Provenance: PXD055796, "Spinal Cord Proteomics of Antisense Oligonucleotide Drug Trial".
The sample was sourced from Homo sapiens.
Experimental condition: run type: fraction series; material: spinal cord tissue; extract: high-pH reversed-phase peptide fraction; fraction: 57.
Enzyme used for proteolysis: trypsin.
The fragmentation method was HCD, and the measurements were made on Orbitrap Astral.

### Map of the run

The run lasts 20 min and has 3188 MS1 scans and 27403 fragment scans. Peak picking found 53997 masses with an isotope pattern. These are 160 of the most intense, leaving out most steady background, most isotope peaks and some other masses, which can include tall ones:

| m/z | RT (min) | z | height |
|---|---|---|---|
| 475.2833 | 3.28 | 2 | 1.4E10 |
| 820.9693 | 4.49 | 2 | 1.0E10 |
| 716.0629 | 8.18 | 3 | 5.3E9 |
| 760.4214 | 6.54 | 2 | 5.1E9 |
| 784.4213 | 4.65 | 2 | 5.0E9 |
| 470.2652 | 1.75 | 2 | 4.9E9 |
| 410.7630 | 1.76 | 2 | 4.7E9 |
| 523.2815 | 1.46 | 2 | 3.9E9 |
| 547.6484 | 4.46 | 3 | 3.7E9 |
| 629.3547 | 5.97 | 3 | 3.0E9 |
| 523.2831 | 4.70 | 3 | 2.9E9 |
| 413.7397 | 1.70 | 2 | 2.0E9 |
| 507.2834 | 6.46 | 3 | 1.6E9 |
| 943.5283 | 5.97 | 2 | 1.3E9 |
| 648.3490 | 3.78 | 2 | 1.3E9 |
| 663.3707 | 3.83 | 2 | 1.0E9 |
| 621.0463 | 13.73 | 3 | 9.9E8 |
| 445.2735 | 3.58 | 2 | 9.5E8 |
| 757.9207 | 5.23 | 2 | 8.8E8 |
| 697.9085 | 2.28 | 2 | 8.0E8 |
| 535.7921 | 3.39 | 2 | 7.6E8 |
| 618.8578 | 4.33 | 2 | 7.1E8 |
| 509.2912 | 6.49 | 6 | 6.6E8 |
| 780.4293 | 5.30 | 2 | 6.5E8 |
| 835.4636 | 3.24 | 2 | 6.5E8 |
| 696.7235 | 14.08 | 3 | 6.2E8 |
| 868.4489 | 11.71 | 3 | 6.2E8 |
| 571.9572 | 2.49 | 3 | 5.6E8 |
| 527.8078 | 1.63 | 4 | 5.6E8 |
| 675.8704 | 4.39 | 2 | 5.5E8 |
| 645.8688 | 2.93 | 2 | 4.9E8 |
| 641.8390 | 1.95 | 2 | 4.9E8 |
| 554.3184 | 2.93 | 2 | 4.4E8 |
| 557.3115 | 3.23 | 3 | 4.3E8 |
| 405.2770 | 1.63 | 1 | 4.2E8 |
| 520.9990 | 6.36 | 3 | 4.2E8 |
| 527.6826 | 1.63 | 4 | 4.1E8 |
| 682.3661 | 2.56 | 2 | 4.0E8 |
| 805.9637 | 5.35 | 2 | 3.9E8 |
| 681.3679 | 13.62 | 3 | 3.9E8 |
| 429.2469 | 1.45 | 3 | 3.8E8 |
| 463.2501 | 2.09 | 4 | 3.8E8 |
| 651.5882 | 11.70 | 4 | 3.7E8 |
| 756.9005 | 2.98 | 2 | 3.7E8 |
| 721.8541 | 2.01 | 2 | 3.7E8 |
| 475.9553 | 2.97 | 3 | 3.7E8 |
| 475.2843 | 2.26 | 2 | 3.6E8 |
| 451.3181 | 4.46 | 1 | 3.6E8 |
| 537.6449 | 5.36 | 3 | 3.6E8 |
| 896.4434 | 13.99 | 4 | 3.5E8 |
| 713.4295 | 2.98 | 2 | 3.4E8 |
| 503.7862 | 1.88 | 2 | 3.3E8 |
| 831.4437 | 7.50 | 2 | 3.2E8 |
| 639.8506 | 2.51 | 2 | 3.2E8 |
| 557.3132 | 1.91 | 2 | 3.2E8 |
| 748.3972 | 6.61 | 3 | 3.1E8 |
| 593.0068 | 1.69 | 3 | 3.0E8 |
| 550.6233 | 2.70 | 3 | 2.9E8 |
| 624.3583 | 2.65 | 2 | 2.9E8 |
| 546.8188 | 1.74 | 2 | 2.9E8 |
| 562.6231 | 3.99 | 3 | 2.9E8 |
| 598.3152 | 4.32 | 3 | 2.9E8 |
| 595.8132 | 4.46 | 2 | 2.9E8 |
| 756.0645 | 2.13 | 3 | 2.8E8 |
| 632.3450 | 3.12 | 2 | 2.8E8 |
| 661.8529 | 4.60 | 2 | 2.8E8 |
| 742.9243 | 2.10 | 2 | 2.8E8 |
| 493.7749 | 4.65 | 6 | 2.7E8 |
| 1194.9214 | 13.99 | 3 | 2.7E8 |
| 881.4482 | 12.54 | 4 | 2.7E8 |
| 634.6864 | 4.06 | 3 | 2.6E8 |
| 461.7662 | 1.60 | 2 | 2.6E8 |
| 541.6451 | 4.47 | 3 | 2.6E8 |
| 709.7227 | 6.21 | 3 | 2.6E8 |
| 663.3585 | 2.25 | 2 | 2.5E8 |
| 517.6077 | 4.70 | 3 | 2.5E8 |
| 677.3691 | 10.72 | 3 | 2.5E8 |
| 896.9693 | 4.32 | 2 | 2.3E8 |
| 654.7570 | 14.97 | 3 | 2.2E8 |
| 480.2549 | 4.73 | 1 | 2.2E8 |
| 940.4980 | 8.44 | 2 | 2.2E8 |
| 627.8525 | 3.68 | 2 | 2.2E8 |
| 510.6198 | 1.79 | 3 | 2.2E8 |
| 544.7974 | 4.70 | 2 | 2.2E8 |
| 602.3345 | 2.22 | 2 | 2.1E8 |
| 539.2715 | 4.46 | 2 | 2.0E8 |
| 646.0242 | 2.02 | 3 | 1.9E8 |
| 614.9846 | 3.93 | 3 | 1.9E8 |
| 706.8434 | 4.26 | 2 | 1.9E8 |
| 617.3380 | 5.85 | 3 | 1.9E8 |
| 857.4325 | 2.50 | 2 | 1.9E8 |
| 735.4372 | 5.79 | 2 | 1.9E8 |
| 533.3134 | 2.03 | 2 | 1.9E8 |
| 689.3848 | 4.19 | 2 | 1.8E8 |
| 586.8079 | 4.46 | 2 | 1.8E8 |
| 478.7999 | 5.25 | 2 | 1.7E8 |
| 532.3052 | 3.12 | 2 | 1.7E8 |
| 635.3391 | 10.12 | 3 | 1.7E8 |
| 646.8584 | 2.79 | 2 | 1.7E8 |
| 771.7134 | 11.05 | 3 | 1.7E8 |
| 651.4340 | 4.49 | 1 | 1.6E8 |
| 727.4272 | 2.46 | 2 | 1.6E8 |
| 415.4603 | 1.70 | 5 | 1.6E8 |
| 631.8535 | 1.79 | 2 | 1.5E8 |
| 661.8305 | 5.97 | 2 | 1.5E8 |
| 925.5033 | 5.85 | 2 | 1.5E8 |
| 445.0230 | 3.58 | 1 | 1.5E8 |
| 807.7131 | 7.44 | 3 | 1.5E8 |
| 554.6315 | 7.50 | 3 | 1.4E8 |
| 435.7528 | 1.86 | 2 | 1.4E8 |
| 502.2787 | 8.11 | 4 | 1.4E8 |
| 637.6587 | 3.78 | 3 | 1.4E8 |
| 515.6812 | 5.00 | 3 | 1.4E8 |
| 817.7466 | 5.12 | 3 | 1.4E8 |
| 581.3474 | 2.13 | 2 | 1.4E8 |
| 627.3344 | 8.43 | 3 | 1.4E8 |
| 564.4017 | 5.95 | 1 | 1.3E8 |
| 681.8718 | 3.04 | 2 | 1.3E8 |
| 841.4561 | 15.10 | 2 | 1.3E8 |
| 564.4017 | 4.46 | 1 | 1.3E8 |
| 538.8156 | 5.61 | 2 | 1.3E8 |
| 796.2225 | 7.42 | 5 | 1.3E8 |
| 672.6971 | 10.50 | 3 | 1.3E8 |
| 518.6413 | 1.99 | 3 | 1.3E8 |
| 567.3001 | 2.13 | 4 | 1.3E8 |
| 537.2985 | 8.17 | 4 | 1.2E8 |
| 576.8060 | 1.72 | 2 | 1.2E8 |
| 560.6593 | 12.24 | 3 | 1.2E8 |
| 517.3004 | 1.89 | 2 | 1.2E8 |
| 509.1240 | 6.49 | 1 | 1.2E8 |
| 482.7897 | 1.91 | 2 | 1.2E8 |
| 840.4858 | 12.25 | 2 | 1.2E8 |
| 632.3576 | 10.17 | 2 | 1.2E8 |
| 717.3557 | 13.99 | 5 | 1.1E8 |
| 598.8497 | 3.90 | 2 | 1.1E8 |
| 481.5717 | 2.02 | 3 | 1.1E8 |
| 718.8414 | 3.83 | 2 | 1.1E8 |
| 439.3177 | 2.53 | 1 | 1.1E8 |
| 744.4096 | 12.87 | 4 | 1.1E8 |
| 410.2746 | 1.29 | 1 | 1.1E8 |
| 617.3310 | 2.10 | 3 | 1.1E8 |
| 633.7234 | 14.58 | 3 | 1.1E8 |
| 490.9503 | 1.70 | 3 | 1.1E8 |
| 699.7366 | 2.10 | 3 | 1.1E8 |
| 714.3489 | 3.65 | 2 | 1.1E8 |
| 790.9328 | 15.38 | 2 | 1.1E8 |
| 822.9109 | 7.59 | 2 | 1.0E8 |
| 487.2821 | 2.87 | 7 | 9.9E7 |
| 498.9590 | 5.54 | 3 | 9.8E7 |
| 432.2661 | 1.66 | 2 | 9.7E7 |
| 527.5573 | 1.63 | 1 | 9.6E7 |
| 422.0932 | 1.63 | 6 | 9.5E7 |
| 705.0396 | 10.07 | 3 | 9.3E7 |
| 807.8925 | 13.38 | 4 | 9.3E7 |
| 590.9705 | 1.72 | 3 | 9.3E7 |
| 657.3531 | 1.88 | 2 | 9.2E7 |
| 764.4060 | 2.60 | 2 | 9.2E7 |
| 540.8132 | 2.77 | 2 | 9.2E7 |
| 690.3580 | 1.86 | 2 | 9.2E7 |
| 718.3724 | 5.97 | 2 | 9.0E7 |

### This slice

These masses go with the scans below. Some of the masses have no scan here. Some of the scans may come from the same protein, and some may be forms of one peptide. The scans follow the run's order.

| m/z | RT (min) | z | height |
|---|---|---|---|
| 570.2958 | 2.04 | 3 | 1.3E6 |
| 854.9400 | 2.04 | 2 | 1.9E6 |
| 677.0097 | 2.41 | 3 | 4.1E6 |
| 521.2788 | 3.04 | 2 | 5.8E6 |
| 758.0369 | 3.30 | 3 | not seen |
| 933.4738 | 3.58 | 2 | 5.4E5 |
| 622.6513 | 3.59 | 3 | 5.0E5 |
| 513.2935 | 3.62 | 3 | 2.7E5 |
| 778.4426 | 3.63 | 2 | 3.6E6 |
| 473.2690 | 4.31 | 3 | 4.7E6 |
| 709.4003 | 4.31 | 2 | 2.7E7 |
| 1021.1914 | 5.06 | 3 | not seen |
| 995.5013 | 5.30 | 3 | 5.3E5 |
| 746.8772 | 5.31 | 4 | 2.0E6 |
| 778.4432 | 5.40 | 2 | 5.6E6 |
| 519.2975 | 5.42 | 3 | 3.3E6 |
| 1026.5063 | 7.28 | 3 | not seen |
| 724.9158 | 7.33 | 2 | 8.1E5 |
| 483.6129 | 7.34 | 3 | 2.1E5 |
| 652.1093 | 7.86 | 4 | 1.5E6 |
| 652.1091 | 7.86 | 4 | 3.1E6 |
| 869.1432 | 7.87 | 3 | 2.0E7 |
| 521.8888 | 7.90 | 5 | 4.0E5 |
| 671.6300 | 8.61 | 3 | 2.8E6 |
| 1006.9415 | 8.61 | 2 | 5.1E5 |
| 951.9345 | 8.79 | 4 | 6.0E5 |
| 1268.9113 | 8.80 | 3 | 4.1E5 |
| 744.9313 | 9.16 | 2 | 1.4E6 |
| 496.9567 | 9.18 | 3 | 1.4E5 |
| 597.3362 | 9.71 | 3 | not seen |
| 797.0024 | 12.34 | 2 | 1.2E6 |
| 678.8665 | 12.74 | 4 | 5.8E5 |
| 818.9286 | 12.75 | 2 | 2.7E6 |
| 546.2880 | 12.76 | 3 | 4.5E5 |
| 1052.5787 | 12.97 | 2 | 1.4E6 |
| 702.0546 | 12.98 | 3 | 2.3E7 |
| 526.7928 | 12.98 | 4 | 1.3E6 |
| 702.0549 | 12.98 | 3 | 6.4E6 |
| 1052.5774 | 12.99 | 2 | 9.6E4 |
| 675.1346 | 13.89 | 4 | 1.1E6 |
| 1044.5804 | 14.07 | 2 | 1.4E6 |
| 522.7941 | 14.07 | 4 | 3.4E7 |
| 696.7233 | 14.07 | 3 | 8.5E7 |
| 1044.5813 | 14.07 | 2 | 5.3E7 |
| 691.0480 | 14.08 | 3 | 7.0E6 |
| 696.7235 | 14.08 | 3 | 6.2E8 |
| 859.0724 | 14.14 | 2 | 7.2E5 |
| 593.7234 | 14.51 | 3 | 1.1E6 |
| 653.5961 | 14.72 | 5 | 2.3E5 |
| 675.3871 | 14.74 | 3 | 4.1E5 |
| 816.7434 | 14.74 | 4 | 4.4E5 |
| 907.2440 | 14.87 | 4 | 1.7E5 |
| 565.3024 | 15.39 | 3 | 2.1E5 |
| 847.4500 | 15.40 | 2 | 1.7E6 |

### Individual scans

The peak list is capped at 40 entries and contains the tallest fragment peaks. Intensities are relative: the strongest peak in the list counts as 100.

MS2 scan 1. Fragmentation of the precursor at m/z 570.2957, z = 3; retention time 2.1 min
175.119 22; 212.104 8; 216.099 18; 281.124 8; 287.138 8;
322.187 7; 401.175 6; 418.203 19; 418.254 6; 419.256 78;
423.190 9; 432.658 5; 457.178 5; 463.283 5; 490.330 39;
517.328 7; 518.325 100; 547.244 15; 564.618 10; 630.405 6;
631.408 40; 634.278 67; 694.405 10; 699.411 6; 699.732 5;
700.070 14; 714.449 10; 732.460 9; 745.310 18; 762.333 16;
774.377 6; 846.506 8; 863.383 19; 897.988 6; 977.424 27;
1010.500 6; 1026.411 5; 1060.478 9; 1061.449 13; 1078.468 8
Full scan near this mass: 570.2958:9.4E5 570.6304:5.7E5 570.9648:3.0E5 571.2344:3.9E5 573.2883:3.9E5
Assignments: y1 175.119; internal TN 216.099; y2-17 287.138; y3-17 401.175; y3 418.203; b1 419.256; y7-18^2 423.190; a2 490.330; b2 518.325; y4 547.244; p-17^3 564.618; b3 631.408; y5 634.278; b4-18 714.449; b4 732.460; y6-17 745.310; y6 762.333; b5 846.506; y7 863.383; y8 977.424; y9-17 1061.449; y9 1078.468
Peptide call: (tmtpro)-NVLTNTQSENER
How sure: confident, 99%

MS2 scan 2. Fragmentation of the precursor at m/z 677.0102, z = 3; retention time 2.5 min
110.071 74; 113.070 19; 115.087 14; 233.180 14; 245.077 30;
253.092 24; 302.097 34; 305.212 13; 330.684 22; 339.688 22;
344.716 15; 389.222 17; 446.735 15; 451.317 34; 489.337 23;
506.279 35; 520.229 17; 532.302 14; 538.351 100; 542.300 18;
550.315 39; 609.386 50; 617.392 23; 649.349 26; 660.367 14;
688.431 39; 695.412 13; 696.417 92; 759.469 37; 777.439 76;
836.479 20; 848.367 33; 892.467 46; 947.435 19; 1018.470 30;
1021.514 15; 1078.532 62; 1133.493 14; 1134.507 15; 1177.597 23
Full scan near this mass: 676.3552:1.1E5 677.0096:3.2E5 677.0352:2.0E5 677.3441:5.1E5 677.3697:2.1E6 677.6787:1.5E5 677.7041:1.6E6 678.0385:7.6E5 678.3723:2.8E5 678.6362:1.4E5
Assignments: imm H 110.071; cleaved tag 305.212; b2 489.337; b7^2 506.279; y4 520.229; b3 617.392; b4 688.431; b5 759.469; y7 848.367; y8 947.435; y9 1018.470; y10 1133.493
Peptide call: (tmtpro)-AIQAAHDAVAQEGQC(cam)R
How sure: confident, 99%

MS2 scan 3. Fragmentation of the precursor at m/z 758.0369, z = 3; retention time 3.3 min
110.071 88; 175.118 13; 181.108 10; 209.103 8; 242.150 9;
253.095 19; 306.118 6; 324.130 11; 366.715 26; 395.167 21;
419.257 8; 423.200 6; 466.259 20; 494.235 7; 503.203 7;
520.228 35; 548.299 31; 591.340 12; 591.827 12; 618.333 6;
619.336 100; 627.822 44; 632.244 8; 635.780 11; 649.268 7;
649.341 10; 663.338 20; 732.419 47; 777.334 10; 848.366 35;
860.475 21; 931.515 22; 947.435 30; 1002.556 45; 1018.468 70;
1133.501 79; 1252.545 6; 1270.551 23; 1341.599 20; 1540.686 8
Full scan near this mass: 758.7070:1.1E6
Relative to scan 2, this peptide measures about 243.08 Da heavier. Recurring here: scan 2's y4, y7, y8, y9 and y10. Moved by the same mass, divided by the ion's charge: scan 2's b2 to 732.419 (b4 here), b3 to 860.475 (b5 here), b4 to 931.515 (b6 here), b5 to 1002.556 (b7 here), b7^2 to 627.822 (b9^2 here).
Assignments: imm H 110.071; y1 175.118; internal AH-28 181.108; internal AH 209.103; internal IQ 242.150; internal HD 253.095; internal AHD 324.130; internal AAHD 395.167; b1 419.257; internal HDAV 423.200; y4-17 503.203; y4 520.228; b2 548.299; a3 591.340; b3 619.336; b9^2 627.822; y5-17 632.244; y11^2 635.780; y5 649.268; b10^2 663.338; b4 732.419; y6 777.334; y7 848.366; b5 860.475; b6 931.515; y8 947.435; b7 1002.556; y9 1018.468; y10 1133.501; y11-18 1252.545; y11 1270.551; y12 1341.599; y14 1540.686
Peptide call: (tmtpro)-NEAIQAAHDAVAQEGQC(cam)R
How sure: confident, 99%

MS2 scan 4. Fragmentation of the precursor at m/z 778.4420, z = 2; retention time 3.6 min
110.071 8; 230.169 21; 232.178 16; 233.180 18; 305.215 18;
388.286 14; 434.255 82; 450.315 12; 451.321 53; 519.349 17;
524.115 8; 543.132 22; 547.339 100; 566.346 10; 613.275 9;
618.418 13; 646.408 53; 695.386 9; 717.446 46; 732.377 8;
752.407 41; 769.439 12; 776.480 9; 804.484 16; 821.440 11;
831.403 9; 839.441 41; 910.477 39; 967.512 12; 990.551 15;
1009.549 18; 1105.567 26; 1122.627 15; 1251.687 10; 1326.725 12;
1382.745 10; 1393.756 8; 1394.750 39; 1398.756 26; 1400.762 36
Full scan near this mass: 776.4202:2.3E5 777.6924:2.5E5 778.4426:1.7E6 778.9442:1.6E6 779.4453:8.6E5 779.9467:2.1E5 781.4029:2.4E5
Assignments: cleaved tag 305.215; b1 434.255; y1 451.321; a2 519.349; b2 547.339; y2 566.346; a3 618.418; b3 646.408; y3 695.386; b4 717.446; y4 752.407; p-18^2 769.439; a5 776.480; b5 804.484; y5-18 821.440; y5 839.441; y6 910.477; b7 990.551; y7 1009.549; b8 1105.567; y8 1122.627
Peptide call: (tmtpro)-ELVASGEN(deam)K(tmtpro)
How sure: confident, 99%

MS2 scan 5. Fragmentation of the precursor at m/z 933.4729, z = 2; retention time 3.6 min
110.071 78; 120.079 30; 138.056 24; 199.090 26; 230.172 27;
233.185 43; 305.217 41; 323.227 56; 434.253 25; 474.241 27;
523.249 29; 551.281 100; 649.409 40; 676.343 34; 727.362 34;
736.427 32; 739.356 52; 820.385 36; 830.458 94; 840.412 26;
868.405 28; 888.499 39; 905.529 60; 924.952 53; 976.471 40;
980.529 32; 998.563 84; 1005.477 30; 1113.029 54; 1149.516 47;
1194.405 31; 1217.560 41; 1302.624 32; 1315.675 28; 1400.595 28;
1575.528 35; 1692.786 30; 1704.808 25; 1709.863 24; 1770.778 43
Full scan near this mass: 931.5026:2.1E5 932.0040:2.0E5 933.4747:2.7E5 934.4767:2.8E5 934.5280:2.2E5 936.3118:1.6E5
Assignments: cleaved tag 305.217; b2 551.281; b4 739.356; y4 830.458; a5 840.412; b5 868.405; p-17^2 924.952; y6-18 980.529; y6 998.563; y9 1315.675
Peptide call: (tmtpro)-MDSTEPAYSEK(tmtpro)
How sure: fairly confident, 90%

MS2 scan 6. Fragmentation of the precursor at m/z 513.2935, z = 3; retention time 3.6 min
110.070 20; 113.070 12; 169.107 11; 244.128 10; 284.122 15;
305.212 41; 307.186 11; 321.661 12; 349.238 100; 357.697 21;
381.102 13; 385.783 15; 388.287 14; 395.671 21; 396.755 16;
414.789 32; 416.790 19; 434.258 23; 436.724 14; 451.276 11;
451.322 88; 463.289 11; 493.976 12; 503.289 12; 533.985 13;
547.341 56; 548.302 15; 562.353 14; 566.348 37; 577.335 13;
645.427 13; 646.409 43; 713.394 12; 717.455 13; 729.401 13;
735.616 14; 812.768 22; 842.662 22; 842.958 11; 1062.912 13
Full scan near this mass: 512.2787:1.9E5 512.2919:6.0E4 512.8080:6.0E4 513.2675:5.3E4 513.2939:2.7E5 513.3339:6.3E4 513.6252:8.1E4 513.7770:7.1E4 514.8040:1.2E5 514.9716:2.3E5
Against scan 4, the neutral mass is about 18.01 Da lighter. The peaks in common include that scan's b1, b2, b3, b4 and y1.
Assignments: cleaved tag 305.212; b1 434.258; y1 451.322; b2 547.341; b3 646.409; b4 717.455
Peptide call: (tmtpro)-ELVASGEN(-nh3)K(tmtpro)
How sure: leaning, 65%

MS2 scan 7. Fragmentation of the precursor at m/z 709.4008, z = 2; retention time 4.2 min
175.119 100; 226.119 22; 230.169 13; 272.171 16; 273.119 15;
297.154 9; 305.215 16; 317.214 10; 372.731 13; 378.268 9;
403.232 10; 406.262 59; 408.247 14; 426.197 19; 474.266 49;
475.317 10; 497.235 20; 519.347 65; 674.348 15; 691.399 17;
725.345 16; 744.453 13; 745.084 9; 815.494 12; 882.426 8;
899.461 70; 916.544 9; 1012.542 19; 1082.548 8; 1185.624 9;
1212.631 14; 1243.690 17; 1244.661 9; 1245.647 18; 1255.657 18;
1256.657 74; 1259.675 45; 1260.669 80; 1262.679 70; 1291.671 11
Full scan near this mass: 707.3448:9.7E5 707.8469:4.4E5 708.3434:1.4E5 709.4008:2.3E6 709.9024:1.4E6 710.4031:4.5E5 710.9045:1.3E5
Assignments: y1 175.119; internal PQ 226.119; y2-17 273.119; internal PQA 297.154; cleaved tag 305.215; a1 378.268; y3 403.232; b1 406.262; internal PQAE 426.197; y4 474.266; internal PQAEA 497.235; b2 519.347; y6 674.348; b4 744.453; b5 815.494; y8-17 882.426; y8 899.461; y9 1012.542; b9 1243.690
Peptide call: (tmtpro)-TLPQAEALDR
How sure: confident, 99%

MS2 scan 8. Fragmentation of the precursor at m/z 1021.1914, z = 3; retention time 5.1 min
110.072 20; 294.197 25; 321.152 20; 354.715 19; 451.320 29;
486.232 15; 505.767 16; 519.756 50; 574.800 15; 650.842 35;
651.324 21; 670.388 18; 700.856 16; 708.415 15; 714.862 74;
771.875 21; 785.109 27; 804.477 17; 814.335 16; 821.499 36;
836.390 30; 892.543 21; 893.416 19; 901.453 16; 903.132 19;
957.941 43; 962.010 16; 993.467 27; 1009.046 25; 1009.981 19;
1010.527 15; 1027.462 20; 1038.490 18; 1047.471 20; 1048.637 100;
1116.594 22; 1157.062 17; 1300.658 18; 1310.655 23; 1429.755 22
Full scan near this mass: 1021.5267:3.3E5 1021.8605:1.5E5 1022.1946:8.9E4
Assignments: imm H 110.072; y3^2 354.715; y1 451.320; b6^2 519.756; b3 670.388; y3 708.415; b9^2 714.862; b10^2 771.875; y4-17 804.477; y4 821.499; b11^2 836.390; y5 892.543; b12^2 893.416; b5 901.453; b13^2 957.941; b15-17^2 1027.462; y7 1048.637; y17^2 1116.594; b8 1300.658; y20^2 1310.655
Peptide call: (tmtpro)-HIDC(cam)AHVYQNENEVGVAIQEK(tmtpro)
How sure: confident, 99%

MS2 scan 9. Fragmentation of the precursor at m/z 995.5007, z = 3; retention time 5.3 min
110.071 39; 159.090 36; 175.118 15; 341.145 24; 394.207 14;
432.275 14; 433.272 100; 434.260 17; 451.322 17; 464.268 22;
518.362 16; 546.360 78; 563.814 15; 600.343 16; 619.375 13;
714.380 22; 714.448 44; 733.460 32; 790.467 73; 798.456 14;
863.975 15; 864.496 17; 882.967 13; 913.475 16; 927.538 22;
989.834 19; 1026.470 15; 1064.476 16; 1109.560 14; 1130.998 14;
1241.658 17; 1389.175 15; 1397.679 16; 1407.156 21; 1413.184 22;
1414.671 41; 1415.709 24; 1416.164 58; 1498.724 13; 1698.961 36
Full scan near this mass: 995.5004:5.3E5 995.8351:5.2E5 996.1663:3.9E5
Assignments: imm H 110.071; imm W 159.090; internal PQD 341.145; internal PAPQ 394.207; b1 433.272; y1 451.322; y6^2 464.268; a2 518.362; b2 546.360; y8^2 563.814; y3-17 619.375; b4 714.448; y4 733.460; y5 790.467; y6 927.538; p-17^3 989.834; y9 1241.658; y11 1415.709; b10 1498.724
Peptide call: (tmtpro)-QLPAPQDEEWASSDAQHGPQGK(tmtpro)
How sure: confident, 99%

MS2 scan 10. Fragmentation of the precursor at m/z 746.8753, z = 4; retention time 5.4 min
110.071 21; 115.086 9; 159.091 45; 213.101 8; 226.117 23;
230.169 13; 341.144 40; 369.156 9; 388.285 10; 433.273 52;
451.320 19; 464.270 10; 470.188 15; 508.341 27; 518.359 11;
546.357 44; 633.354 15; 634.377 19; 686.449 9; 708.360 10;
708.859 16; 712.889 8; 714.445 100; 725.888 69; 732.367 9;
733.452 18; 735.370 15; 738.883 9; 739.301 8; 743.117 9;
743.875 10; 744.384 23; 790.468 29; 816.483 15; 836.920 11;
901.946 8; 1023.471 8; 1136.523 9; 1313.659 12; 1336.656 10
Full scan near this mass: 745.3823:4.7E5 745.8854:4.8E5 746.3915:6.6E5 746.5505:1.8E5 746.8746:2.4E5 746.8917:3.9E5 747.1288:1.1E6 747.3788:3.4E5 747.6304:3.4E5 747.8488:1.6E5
The same neutral mass as scan 9, at another charge and at about the same time. Shared peaks include that scan's b1, b2, b4, y1, y4, y5 and y6^2.
Assignments: imm H 110.071; imm W 159.091; internal PQ 226.117; internal PQD 341.144; b1 433.273; y1 451.320; y6^2 464.270; internal PQDE 470.188; y2 508.341; a2 518.359; b2 546.357; a4 686.449; y11^2 708.360; y11^2 isotope 708.859; b4 714.445; y4 733.452; y12-17^2 735.370; y12^2 743.875; y5 790.468; y13^2 836.920; y16^2 1023.471
Peptide call: (tmtpro)-QLPAPQDEEWASSDAQHGPQGK(tmtpro)
How sure: confident, 99%

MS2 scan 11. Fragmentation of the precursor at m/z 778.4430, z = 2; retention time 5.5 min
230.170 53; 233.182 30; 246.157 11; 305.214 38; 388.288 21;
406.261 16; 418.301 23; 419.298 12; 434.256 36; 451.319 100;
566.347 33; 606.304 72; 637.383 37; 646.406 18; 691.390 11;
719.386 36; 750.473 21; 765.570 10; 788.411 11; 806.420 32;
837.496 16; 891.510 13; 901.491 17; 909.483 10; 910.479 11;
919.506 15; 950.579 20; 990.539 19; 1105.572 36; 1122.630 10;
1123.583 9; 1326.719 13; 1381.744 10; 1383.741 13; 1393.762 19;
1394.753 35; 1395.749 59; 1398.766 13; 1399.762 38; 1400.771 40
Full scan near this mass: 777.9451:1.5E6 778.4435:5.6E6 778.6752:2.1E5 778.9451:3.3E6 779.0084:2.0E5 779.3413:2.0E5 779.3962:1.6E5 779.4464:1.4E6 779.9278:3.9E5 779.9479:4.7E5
Assignments: cleaved tag 305.214; a1 406.261; b1 434.256; y1 451.319; y2 566.347; b3 606.304; y3 637.383; a4 691.390; b4 719.386; y4 750.473; b5-18 788.411; b5 806.420; y5 837.496; a6 891.510; b6-18 901.491; b6 919.506; y6 950.579; b7 990.539; b8 1105.572; y8 1122.630
Peptide call: (tmtpro)-EGDLSLADK(tmtpro)
How sure: confident, 99%

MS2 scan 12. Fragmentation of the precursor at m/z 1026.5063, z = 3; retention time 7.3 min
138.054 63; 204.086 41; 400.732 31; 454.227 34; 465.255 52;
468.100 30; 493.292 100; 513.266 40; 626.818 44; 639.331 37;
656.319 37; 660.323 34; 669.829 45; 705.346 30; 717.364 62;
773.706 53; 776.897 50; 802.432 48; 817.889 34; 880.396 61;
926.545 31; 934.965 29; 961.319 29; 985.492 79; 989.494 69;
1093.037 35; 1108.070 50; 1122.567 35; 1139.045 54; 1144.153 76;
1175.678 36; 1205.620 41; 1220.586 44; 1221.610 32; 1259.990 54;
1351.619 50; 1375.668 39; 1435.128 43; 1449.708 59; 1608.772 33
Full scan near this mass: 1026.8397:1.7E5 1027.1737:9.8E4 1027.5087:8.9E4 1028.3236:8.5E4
Assignments: b6^2 465.255; b2 493.292; b9-17^2 626.818; b10-18^2 669.829; b12-18^2 776.897; y10 1122.567; y13 1351.619; y16 1608.772
Peptide call: (tmtpro)-STPTHTPQDSLTGVGGDVQEAFAQSSR
How sure: tentative, 60%

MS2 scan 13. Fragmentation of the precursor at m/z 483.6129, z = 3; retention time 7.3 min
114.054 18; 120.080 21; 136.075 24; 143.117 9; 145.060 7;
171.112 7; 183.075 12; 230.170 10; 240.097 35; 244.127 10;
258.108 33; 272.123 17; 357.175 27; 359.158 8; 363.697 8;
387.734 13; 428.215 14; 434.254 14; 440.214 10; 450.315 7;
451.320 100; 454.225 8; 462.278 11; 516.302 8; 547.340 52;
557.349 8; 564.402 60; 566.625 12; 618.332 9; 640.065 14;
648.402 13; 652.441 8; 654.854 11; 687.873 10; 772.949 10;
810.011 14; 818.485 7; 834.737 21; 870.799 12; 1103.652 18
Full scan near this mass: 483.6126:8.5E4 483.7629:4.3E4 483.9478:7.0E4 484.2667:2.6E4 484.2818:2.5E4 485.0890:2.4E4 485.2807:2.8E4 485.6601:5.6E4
Assignments: b1 114.054; internal VA-28 143.117; internal SG 145.060; internal VA 171.112; b2-18 183.075; b3-18 240.097; internal SGV 244.127; b3 258.108; internal DGV 272.123; b4 357.175; internal VSDG 359.158; b5 428.215; y1 451.320; y2 564.402; y5-17 818.485
Peptide call: (ac)-ASGVAVSDGVIK(tmtpro)
How sure: confident, 99%

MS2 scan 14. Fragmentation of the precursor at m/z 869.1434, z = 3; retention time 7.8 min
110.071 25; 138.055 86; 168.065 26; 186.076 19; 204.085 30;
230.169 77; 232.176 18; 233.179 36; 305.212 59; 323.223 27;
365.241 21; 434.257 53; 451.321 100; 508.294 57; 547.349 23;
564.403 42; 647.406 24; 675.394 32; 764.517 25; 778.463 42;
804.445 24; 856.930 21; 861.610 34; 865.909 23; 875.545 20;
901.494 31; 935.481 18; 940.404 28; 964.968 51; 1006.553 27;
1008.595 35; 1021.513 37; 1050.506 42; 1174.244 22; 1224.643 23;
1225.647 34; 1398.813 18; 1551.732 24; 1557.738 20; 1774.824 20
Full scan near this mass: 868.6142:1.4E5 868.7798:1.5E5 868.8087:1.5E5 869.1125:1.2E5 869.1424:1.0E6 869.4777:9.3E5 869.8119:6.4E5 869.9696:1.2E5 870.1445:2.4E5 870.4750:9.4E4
Assignments: cleaved tag 305.212; b1 434.257; y1 451.321; y2 564.403; a3 647.406; b3 675.394; y4 764.517; y8^2 778.463; b4 804.445; b9^2 856.930; y5-18 875.545; y10^2 901.494; b5 935.481; b11^2 964.968; y6 1008.595; b12^2 1021.513; b6 1050.506
Peptide call: (tmtpro)-ELQEMDK(tmtpro)DDESLIK(tmtpro)
How sure: confident, 99%

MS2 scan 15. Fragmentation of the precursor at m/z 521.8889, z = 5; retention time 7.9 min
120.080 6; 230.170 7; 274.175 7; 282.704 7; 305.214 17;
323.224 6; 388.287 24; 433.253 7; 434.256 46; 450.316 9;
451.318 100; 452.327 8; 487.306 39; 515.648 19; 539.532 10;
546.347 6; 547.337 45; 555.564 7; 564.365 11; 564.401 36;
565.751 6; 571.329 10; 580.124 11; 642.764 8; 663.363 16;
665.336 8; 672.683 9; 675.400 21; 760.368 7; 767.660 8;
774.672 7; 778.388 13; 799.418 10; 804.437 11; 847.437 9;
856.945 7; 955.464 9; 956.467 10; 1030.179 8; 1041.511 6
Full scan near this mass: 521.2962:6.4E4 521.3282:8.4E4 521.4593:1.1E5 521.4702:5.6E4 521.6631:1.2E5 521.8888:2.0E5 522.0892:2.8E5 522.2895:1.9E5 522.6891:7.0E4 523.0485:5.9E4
The same neutral mass as scan 14, at another charge and at about the same time. Recurring here: that scan's b1, b3, b4, y1 and y2.
Assignments: y2^2 282.704; cleaved tag 305.214; b1 434.256; y1 451.318; b2 547.337; y2 564.401; internal DK(tmtpro)D 663.363; b3 675.400; internal DK(tmtpro)DD 778.388; b8^2 799.418; b4 804.437; b11-17^2 956.467
Peptide call: (tmtpro)-ELQEMDK(tmtpro)DDESLIK(tmtpro)
How sure: confident, 99%

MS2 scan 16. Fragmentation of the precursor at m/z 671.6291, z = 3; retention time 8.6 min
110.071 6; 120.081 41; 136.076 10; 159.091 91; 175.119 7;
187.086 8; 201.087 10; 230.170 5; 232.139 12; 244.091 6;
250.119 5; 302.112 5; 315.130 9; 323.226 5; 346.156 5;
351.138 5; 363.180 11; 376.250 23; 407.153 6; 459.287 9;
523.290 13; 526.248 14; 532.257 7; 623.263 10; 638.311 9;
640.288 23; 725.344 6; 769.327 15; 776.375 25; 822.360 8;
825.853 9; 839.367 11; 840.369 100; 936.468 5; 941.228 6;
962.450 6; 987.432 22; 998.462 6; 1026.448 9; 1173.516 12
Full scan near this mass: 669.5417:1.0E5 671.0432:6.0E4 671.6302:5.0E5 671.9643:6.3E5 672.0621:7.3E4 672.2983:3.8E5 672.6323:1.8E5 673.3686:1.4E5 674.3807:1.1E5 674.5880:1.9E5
Assignments: imm F 120.081; imm Y 136.076; imm W 159.091; y1 175.119; internal AE 201.087; y2 232.139; internal EN 244.091; internal DW 302.112; internal AEN 315.130; y3-17 346.156; y3 363.180; b1 376.250; internal ENY 407.153; b2-64 459.287; b2 523.290; y4 526.248; y5-17 623.263; b3 638.311; y5 640.288; b4 725.344; y6 769.327; b5-64 776.375; b5-18 822.360; b5 840.369; b6-64 962.450; y8 987.432; b6 1026.448; b7 1173.516
Peptide call: (tmtpro)-AM(ox)DSDWFAENYMGR
How sure: confident, 99%

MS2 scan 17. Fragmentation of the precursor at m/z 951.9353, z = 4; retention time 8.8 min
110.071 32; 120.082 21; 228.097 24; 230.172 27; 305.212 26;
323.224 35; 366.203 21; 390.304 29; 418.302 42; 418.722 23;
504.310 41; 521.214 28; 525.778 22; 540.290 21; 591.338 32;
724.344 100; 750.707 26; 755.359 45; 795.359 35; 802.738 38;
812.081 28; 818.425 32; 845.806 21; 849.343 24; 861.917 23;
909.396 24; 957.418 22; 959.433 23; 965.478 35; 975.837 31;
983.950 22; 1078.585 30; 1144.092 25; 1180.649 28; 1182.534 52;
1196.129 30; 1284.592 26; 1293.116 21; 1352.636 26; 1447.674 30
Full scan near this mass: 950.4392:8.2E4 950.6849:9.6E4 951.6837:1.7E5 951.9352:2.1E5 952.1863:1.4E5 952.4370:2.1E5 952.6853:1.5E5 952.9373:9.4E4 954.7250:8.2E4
Assignments: imm F 120.082; cleaved tag 305.212; b2 504.310; b3 591.338; y13^2 724.344; b6-18 818.425; y8 957.418; b7 965.478; b8 1078.585; y10 1182.534; y13 1447.674
Peptide call: (tmtpro)-QASTGSELC(cam)SPSPGSGSFGEEPPAPQYTGPFC(cam)GR at M+1
How sure: tentative, 60%

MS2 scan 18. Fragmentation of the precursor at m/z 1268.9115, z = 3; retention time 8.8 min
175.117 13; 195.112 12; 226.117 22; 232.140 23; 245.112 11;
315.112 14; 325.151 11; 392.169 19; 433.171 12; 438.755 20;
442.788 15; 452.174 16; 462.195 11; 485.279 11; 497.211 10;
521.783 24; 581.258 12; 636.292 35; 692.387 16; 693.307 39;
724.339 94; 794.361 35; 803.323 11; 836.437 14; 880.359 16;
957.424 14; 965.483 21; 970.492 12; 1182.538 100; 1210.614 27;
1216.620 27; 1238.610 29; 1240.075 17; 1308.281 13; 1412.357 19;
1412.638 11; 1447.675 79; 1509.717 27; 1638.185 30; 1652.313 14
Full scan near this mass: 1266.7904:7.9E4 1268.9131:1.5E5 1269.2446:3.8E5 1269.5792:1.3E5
Assignments: y1 175.117; internal PP 195.112; internal PQ 226.117; y2 232.140; y3 392.169; y5 636.292; b4 692.387; y6 693.307; y13^2 724.339; y7 794.361; b6 836.437; y8 957.424; b7 965.483; y10 1182.538; b9 1238.610; y13 1447.675; b12 1509.717
Peptide call: (tmtpro)-QASTGSELC(cam)SPSPGSGSFGEEPPAPQYTGPFC(cam)GR at M+1
How sure: fairly confident, 90%

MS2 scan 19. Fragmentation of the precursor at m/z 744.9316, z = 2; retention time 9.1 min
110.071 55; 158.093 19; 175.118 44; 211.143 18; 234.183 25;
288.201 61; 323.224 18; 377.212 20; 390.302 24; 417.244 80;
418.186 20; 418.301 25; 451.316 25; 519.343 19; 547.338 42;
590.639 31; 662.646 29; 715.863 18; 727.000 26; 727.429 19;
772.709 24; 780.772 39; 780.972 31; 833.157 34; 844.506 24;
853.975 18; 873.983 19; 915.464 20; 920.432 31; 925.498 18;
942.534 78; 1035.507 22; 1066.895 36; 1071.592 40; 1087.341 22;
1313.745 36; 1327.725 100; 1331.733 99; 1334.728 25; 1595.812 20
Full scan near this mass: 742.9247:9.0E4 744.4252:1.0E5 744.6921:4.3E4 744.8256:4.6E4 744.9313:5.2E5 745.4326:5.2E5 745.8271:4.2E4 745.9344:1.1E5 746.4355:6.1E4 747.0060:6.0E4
Assignments: y1-17 158.093; y1 175.118; y2 288.201; a1 390.302; y3 417.244; b1 418.301; a2 519.343; b2 547.338; b4-18 727.429; b5 844.506; y8-17 925.498; y8 942.534
Peptide call: (tmtpro)-LEPTVIDEIR
How sure: confident, 99%

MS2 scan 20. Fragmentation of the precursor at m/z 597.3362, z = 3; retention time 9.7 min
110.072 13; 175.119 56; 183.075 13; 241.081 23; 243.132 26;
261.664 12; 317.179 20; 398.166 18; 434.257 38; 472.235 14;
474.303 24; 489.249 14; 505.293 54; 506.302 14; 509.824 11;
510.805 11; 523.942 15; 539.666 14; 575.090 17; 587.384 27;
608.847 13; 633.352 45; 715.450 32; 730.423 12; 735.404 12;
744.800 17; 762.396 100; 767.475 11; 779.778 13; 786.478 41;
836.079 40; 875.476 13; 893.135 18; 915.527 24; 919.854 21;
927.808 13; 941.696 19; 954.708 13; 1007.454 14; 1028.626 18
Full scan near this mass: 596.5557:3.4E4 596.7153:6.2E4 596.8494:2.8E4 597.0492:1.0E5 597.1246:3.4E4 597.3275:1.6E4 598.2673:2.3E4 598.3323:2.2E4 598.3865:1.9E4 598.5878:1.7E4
Assignments: y1 175.119; internal EL 243.132; b1 434.257; y4 474.303; b2 505.293; y9-17^2 506.302; y5 587.384; b3 633.352; y6 715.450; b4 762.396; y7 786.478; b5 875.476; y8 915.527
Peptide call: (tmtpro)-EAQELEAQLSLVR
How sure: confident, 99%

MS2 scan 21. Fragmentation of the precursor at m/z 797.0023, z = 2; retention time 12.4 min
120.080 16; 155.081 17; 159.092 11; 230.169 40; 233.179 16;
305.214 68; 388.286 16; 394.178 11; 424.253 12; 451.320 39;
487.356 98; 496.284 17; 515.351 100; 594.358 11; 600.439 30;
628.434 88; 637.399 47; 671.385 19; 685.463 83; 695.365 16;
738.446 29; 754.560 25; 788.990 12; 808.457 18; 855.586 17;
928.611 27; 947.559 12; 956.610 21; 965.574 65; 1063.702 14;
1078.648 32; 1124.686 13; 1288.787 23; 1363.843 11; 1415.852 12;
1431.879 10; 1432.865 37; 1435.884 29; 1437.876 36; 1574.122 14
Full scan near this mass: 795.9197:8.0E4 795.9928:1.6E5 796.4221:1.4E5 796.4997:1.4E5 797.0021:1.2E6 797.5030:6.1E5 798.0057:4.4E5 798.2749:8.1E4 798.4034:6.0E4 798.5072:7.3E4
Assignments: imm W 159.092; cleaved tag 305.214; y1 451.320; a2 487.356; b2 515.351; a3 600.439; b3 628.434; y2 637.399; b4 685.463; y3 738.446; a7 928.611; y6-18 947.559; b7 956.610; y6 965.574; y7 1078.648; b8-18 1124.686
Peptide call: (tmtpro)-PLIGLGTWK(tmtpro)
How sure: tentative, 50%
Alternatives: (tmtpro)-PILGLGTWK(tmtpro) (tentative, 50%)
The I/L forms fit the peaks equally well.

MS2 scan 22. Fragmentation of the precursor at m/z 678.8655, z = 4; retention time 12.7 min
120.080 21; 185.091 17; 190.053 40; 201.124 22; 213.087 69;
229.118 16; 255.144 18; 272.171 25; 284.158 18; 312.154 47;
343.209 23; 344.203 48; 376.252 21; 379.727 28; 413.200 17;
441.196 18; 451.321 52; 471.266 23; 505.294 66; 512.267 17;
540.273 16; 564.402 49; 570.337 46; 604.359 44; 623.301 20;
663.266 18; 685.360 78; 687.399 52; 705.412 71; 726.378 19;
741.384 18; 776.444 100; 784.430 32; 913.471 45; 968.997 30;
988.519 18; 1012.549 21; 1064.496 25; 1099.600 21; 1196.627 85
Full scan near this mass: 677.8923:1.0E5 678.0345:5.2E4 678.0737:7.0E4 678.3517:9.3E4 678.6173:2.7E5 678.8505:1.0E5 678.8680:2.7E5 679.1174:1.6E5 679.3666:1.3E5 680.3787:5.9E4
Assignments: internal PS 185.091; internal VT 201.124; internal PD 213.087; internal EV 229.118; y2-17 255.144; y2 272.171; internal PSV 284.158; internal PDV 312.154; y3 343.209; b1 376.252; internal PSVE 413.200; internal PDVE 441.196; y4 471.266; b2 505.294; internal PSVEV 512.267; y5 570.337; b3 604.359; y6 685.360; b4-18 687.399; b4 705.412; b5 776.444; y7 784.430; y8 913.471; b7 988.519; y9 1012.549; y11 1196.627
Peptide call: (tmtpro)-AEVTAPDVEVSLPSVEVDVQAPR at M+1
How sure: confident, 99%

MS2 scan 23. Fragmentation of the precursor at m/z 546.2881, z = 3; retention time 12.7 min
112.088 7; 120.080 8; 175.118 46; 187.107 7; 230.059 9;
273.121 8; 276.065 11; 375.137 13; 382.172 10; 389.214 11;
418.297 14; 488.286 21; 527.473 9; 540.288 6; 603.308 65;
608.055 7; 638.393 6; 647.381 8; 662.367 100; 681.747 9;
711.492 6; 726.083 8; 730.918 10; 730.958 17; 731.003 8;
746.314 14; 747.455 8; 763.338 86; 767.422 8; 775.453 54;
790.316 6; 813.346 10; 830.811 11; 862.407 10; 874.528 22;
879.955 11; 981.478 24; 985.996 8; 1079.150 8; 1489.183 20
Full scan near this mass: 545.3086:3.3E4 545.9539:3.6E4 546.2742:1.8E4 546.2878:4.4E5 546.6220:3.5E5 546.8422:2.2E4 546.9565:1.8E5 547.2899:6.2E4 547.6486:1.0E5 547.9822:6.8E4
Assignments: imm R-17 112.088; y1 175.118; y2-17 273.121; internal C(cam)D 276.065; y6^2 382.172; y3 389.214; b1 418.297; y4 488.286; p-18^3 540.288; y5 603.308; b3 662.367; y6-17 746.314; a4 747.455; y6 763.338; b4 775.453; y7 862.407
Peptide call: (tmtpro)-LEDLVC(cam)DVVDR
How sure: confident, 99%

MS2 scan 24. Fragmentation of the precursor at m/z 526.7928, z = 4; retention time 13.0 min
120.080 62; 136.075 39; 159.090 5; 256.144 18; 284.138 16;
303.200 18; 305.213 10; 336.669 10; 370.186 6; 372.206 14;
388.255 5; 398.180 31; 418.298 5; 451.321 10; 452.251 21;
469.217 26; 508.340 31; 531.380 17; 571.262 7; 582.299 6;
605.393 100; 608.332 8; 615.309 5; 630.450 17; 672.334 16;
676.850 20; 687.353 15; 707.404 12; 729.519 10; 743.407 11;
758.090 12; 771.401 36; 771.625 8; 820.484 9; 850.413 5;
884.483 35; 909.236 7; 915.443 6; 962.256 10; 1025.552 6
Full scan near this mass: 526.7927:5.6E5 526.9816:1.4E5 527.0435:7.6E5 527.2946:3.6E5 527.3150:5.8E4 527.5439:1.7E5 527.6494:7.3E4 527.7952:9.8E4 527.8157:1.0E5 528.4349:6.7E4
Assignments: imm F 120.080; imm Y 136.075; imm W 159.090; internal PW-28 256.144; internal PW 284.138; y3^2 303.200; cleaved tag 305.213; internal PWN 398.180; y1 451.321; b1 452.251; internal PWNA 469.217; y2 508.340; y3 605.393; b3-64 608.332; b2 615.309; b3 672.334; b4-64 707.404; a4 743.407; b4 771.401; b5-64 820.484; b5 884.483
Peptide call: (tmtpro)-M(ox)YGVLPWNAFPGK(tmtpro)
How sure: confident, 99%

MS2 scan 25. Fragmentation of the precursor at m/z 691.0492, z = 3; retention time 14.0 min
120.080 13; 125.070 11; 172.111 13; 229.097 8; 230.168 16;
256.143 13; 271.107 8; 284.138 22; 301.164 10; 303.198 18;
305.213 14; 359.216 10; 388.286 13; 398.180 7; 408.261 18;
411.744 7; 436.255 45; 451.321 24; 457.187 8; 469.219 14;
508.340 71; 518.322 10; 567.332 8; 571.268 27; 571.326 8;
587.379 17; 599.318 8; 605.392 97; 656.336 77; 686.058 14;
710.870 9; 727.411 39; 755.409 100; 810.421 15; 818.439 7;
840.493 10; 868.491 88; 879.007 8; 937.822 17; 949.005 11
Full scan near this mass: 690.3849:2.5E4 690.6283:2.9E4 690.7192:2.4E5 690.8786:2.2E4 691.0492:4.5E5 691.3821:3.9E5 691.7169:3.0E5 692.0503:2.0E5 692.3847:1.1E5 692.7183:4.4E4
Relative to scan 24, the neutral mass is about 33.02 Da lighter. Shared peaks include scan 24's y1, y2, y3 and y3^2.
Assignments: imm F 120.080; internal PW-28 256.143; internal PW 284.138; y3^2 303.198; cleaved tag 305.213; a1 408.261; b1 436.255; y1 451.321; y2 508.340; a2 571.326; y3-18 587.379; b2 599.318; y3 605.392; b3 656.336; a4 727.411; b4 755.409; y12^2 818.439; a5 840.493; b5 868.491
Peptide call: (tmtpro)-MYGVLPWN(-nh3)AFPGK(tmtpro)
How sure: leaning, 70%

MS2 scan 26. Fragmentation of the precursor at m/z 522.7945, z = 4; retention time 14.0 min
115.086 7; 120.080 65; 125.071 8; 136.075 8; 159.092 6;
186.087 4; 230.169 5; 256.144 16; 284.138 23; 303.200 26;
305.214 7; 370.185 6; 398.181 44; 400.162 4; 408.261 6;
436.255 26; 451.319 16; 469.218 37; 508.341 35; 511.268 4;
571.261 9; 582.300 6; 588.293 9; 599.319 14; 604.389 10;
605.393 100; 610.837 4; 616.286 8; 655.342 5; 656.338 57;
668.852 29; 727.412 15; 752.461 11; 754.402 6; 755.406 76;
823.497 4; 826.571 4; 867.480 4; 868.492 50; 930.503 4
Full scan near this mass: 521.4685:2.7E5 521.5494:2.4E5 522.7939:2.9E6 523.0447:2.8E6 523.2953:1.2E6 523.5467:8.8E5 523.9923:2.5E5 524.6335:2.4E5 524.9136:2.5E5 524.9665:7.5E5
Relative to scan 24, this peptide measures about 15.99 Da lighter. Shared peaks include scan 24's y1, y2, y3 and y3^2. Shifted by that mass: that scan's b1 to 436.255, b2 to 599.319, b3 to 656.338, b4 to 755.406, b5 to 868.492.
Assignments: imm F 120.080; imm Y 136.075; imm W 159.092; internal NA 186.087; internal PW-28 256.144; internal PW 284.138; y3^2 303.200; cleaved tag 305.214; internal PWN 398.181; a1 408.261; b1 436.255; y1 451.319; internal PWNA 469.218; y2 508.341; internal LPWN 511.268; b2 599.319; y3 605.393; y8^2 610.837; internal PWNAF 616.286; b3 656.338; a4 727.412; y4 752.461; b4 755.406; y5 823.497; b5 868.492
Peptide call: (tmtpro)-MYGVLPWNAFPGK(tmtpro)
How sure: confident, 99%

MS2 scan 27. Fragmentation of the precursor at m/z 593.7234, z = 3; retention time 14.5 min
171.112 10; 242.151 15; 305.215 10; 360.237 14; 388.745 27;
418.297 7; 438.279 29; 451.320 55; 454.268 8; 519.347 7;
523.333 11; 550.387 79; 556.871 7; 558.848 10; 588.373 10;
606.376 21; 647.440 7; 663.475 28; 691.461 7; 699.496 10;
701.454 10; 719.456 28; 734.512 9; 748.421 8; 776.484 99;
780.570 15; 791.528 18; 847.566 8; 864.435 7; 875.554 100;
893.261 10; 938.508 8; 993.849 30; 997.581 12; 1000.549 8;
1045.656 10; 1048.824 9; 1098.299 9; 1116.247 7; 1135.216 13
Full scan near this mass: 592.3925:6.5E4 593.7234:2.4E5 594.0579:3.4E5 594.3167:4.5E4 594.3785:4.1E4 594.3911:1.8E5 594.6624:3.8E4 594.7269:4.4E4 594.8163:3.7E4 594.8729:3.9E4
Assignments: internal LG 171.112; internal IGA 242.151; cleaved tag 305.215; b1 418.297; y1 451.320; b2 519.347; y2 550.387; b3-18 588.373; b3 606.376; y3 663.475; b4-18 701.454; b4 719.456; y4 734.512; b5 776.484; y5 791.528; b6 875.554; b8 1045.656
Peptide call: (tmtpro)-LTSLGVIGALVK(tmtpro)
How sure: confident, 99%

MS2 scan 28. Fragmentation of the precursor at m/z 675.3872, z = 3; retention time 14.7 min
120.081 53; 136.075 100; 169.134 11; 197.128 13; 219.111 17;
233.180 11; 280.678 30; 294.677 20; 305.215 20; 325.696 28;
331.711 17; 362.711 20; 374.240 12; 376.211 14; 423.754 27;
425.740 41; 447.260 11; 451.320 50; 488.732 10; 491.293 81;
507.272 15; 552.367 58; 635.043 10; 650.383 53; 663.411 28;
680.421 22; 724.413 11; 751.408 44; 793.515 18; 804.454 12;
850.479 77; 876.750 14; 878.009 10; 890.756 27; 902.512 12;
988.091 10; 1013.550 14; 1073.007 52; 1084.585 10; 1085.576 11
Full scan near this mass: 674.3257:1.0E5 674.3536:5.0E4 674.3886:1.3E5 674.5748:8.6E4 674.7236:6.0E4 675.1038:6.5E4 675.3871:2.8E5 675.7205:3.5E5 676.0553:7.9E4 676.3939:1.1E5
Assignments: imm F 120.081; imm Y 136.075; internal AF 219.111; cleaved tag 305.215; y3-18^2 331.711; y1 451.320; b1 491.293; y2 552.367; y3-17 663.411; y3 680.421; b3 751.408; y4 793.515; b4 850.479; b5 1013.550; b6 1084.585
Peptide call: (tmtpro)-WPYVYAFLQTK(tmtpro)
How sure: confident, 99%

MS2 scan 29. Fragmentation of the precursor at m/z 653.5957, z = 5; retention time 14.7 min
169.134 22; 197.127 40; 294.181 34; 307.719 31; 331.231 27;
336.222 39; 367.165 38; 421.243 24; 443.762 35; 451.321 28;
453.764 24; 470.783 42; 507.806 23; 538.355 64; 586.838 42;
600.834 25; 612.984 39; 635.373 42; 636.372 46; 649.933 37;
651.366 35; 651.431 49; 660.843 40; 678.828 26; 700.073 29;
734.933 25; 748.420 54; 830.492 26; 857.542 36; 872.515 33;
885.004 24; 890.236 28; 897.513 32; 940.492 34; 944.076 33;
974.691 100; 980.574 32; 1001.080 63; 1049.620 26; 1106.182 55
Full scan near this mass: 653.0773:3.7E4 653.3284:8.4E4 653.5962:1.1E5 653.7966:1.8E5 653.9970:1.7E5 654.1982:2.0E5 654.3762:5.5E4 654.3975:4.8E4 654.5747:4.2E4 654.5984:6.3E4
Assignments: y8^2 470.783; y18^3 635.373; y20^3 700.073; b6 857.542; y16-18^2 872.515; y19^2 1001.080
Peptide call: (tmtpro)-IITGPAPVLPPAALR(me2)TPTPAGPTIMPLIR
How sure: doubtful, 30%

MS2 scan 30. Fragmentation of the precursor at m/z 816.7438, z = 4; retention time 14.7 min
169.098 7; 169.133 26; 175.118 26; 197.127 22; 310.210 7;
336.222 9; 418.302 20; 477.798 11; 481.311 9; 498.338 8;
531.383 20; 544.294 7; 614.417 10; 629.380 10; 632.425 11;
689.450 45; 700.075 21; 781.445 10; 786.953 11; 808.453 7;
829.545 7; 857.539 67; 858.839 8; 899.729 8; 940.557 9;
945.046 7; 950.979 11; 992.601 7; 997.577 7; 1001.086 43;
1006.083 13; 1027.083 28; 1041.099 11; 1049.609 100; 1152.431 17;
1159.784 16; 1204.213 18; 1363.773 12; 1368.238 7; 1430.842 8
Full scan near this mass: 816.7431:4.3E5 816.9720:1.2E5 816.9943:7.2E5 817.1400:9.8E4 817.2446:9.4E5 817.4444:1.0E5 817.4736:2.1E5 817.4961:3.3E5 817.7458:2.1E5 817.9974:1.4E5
Assignments: internal PA 169.098; internal PV-28 169.133; y1 175.118; internal PV 197.127; internal PVL 310.210; b1 418.302; y4-17 481.311; y4 498.338; b2 531.383; b3-18 614.417; y5 629.380; b3 632.425; b4 689.450; y20^3 700.075; a6 829.545; b6 857.539; y8 940.557; y9 997.577; y19^2 1001.086; y20-17^2 1041.099; y20^2 1049.609; y23^2 1204.213; y13 1363.773
Peptide call: (tmtpro)-IITGPAPVLPPAALR(me2)TPTPAGPTIMPLIR
How sure: doubtful, 35%

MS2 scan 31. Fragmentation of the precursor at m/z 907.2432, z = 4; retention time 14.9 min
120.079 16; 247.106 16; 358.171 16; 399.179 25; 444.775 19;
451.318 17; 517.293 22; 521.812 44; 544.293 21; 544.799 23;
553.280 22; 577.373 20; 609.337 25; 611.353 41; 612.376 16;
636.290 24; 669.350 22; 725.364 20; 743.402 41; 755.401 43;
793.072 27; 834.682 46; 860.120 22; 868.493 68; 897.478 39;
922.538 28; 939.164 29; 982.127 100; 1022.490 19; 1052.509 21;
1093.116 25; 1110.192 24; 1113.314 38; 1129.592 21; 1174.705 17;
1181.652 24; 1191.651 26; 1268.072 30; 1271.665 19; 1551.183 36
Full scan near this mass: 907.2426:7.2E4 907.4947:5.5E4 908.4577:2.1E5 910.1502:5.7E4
Assignments: imm F 120.079; y1 451.318; y2 611.353; b4 755.401; b5 868.493
Peptide call: (tmtpro)-MYGVLPWN(deam)AFPGK(tmtpro)VC(cam)GSNLLSIC(cam)K(tmtpro) at M+1
How sure: tentative, 50%
Alternatives: (tmtpro)-MYGVLPWNAFPGK(tmtpro)VC(cam)GSN(deam)LLSIC(cam)K(tmtpro) at M+1 (doubtful, 10%)

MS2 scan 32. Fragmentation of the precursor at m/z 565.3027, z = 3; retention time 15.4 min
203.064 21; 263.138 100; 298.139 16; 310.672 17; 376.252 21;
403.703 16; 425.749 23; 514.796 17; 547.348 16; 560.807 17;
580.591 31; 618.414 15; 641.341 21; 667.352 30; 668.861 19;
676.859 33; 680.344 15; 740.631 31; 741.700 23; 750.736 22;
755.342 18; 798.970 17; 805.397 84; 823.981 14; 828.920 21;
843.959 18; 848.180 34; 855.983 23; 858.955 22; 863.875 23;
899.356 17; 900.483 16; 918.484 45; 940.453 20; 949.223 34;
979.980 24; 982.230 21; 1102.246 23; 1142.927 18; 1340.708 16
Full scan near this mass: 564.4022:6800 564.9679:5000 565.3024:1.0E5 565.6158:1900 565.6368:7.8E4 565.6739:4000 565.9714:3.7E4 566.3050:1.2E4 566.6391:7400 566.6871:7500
Assignments: y2 263.138; b1 376.252; b5 805.397; b6-18 900.483; b6 918.484
Peptide call: (tmtpro)-AQDEGLLSDVVPF
How sure: leaning, 70%

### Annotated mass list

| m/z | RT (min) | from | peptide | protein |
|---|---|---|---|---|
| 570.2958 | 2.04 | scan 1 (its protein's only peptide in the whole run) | (tmtpro)-NVLTNTQSENER | BICD2 (rests on one peptide) |
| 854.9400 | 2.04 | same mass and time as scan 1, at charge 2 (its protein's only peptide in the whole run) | (tmtpro)-NVLTNTQSENER | BICD2 (rests on one peptide) |
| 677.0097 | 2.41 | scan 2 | (tmtpro)-AIQAAHDAVAQEGQC(cam)R | UCHL1 |
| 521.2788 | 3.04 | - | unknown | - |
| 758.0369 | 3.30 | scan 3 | (tmtpro)-NEAIQAAHDAVAQEGQC(cam)R | UCHL1 |
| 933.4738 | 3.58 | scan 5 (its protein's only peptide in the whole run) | (tmtpro)-MDSTEPAYSEK(tmtpro) | EEF1A2 (rests on one peptide) |
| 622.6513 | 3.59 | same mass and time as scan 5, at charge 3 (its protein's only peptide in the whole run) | (tmtpro)-MDSTEPAYSEK(tmtpro) | EEF1A2 (rests on one peptide) |
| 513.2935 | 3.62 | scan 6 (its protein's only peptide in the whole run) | (tmtpro)-ELVASGEN(-nh3)K(tmtpro) (uncertain) | GLS, if the peptide is right (rests on one peptide) |
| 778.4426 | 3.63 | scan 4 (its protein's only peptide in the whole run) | (tmtpro)-ELVASGEN(deam)K(tmtpro) | GLS (rests on one peptide) |
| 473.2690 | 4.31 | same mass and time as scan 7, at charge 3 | (tmtpro)-TLPQAEALDR | AK3 |
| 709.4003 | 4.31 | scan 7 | (tmtpro)-TLPQAEALDR | AK3 |
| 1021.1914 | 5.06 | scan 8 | (tmtpro)-HIDC(cam)AHVYQNENEVGVAIQEK(tmtpro) | AKR1B1 |
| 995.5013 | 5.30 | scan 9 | (tmtpro)-QLPAPQDEEWASSDAQHGPQGK(tmtpro) | AHNAK2 |
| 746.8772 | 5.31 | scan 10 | (tmtpro)-QLPAPQDEEWASSDAQHGPQGK(tmtpro) | AHNAK2 |
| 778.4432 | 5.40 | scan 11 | (tmtpro)-EGDLSLADK(tmtpro) | AHNAK2 |
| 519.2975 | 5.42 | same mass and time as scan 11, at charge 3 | (tmtpro)-EGDLSLADK(tmtpro) | AHNAK2 |
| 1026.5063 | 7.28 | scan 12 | (tmtpro)-STPTHTPQDSLTGVGGDVQEAFAQSSR (uncertain) | DTNA, if the peptide is right |
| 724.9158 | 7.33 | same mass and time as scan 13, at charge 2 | (ac)-ASGVAVSDGVIK(tmtpro) | CFL1 |
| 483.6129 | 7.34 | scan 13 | (ac)-ASGVAVSDGVIK(tmtpro) | CFL1 |
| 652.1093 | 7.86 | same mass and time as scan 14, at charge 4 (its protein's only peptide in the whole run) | (tmtpro)-ELQEMDK(tmtpro)DDESLIK(tmtpro) | ARHGDIB (rests on one peptide) |
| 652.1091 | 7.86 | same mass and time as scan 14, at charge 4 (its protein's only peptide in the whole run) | (tmtpro)-ELQEMDK(tmtpro)DDESLIK(tmtpro) | ARHGDIB (rests on one peptide) |
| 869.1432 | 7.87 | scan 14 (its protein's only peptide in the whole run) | (tmtpro)-ELQEMDK(tmtpro)DDESLIK(tmtpro) | ARHGDIB (rests on one peptide) |
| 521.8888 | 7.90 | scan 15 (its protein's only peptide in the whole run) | (tmtpro)-ELQEMDK(tmtpro)DDESLIK(tmtpro) | ARHGDIB (rests on one peptide) |
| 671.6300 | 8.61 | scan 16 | (tmtpro)-AM(ox)DSDWFAENYMGR | HADHB |
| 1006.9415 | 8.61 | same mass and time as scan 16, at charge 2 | (tmtpro)-AM(ox)DSDWFAENYMGR | HADHB |
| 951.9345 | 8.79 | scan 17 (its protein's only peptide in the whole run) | (tmtpro)-QASTGSELC(cam)SPSPGSGSFGEEPPAPQYTGPFC(cam)GR at M+1 (uncertain) | SASH3, if the peptide is right (rests on one peptide) |
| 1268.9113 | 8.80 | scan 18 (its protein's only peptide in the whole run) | (tmtpro)-QASTGSELC(cam)SPSPGSGSFGEEPPAPQYTGPFC(cam)GR at M+1 | SASH3 (rests on one peptide) |
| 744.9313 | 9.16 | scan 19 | (tmtpro)-LEPTVIDEIR | TUBA4A |
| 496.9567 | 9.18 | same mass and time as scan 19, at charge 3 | (tmtpro)-LEPTVIDEIR | TUBA4A |
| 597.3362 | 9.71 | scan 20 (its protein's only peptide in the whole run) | (tmtpro)-EAQELEAQLSLVR | PLEKHM2 (rests on one peptide) |
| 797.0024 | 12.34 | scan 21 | (tmtpro)-PLIGLGTWK(tmtpro) (I or L uncertain) | AKR1B1 (or a close relative) |
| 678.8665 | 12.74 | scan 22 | (tmtpro)-AEVTAPDVEVSLPSVEVDVQAPR at M+1 | AHNAK2 |
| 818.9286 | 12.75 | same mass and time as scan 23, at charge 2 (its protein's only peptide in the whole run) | (tmtpro)-LEDLVC(cam)DVVDR | NARS1 (rests on one peptide) |
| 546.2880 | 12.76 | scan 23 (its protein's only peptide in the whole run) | (tmtpro)-LEDLVC(cam)DVVDR | NARS1 (rests on one peptide) |
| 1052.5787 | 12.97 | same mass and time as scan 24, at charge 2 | (tmtpro)-M(ox)YGVLPWNAFPGK(tmtpro) | PLP1 |
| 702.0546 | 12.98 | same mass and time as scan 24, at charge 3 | (tmtpro)-M(ox)YGVLPWNAFPGK(tmtpro) | PLP1 |
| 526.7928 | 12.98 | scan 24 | (tmtpro)-M(ox)YGVLPWNAFPGK(tmtpro) | PLP1 |
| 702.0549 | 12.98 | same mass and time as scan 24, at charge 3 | (tmtpro)-M(ox)YGVLPWNAFPGK(tmtpro) | PLP1 |
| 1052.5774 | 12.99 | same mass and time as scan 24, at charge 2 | (tmtpro)-M(ox)YGVLPWNAFPGK(tmtpro) | PLP1 |
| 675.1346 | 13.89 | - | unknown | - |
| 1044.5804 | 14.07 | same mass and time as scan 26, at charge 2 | (tmtpro)-MYGVLPWNAFPGK(tmtpro) | PLP1 |
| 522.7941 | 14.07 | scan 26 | (tmtpro)-MYGVLPWNAFPGK(tmtpro) | PLP1 |
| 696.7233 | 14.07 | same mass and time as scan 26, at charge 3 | (tmtpro)-MYGVLPWNAFPGK(tmtpro) | PLP1 |
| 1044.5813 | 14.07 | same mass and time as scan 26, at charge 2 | (tmtpro)-MYGVLPWNAFPGK(tmtpro) | PLP1 |
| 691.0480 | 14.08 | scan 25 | (tmtpro)-MYGVLPWN(-nh3)AFPGK(tmtpro) (uncertain) | PLP1, if the peptide is right |
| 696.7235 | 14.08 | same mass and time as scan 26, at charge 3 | (tmtpro)-MYGVLPWNAFPGK(tmtpro) | PLP1 |
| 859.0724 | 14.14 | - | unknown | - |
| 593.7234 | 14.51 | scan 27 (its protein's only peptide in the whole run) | (tmtpro)-LTSLGVIGALVK(tmtpro) | CNOT9 (rests on one peptide) |
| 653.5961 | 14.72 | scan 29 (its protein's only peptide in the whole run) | (tmtpro)-IITGPAPVLPPAALR(me2)TPTPAGPTIMPLIR (only a guess) | QKI (or a close relative), if the peptide is right (rests on one peptide) |
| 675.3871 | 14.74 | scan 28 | (tmtpro)-WPYVYAFLQTK(tmtpro) | AK3 |
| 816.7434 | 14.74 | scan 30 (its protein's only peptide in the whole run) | (tmtpro)-IITGPAPVLPPAALR(me2)TPTPAGPTIMPLIR (only a guess) | QKI (or a close relative), if the peptide is right (rests on one peptide) |
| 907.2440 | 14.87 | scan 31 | (tmtpro)-MYGVLPWN(deam)AFPGK(tmtpro)VC(cam)GSNLLSIC(cam)K(tmtpro) at M+1 (uncertain) | PLP1, if the peptide is right |
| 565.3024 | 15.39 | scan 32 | (tmtpro)-AQDEGLLSDVVPF (uncertain) | HADHB, if the peptide is right |
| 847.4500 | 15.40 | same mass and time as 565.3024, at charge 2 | (tmtpro)-AQDEGLLSDVVPF (uncertain) | HADHB, if the peptide is right |

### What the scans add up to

- Scans 2 and 3: 2 peptides of Ubiquitin carboxyl-terminal hydrolase isozyme L1 (UCHL1, P09936). These scans cover residues 136-153 of its 223 residues.
- Scans 7 and 28: 2 peptides of GTP:AMP phosphotransferase AK3, mitochondrial (AK3, Q9UIJ7). These scans cover residues 95-104 and 205-215 of its 227 residues.
- Scans 8 and 21: 2 peptides of Aldo-keto reductase family 1 member B1 (AKR1B1, P15121). These scans cover residues 14-22 and 42-62 of its 316 residues. 1 of the peptides could also come from a close relative.
- Scans 9, 10, 11 and 22: 3 peptides of Protein AHNAK2 (AHNAK2, Q8IVF2). These scans cover residues 193-214, 816-824 and 3755-3777 of its 5795 residues.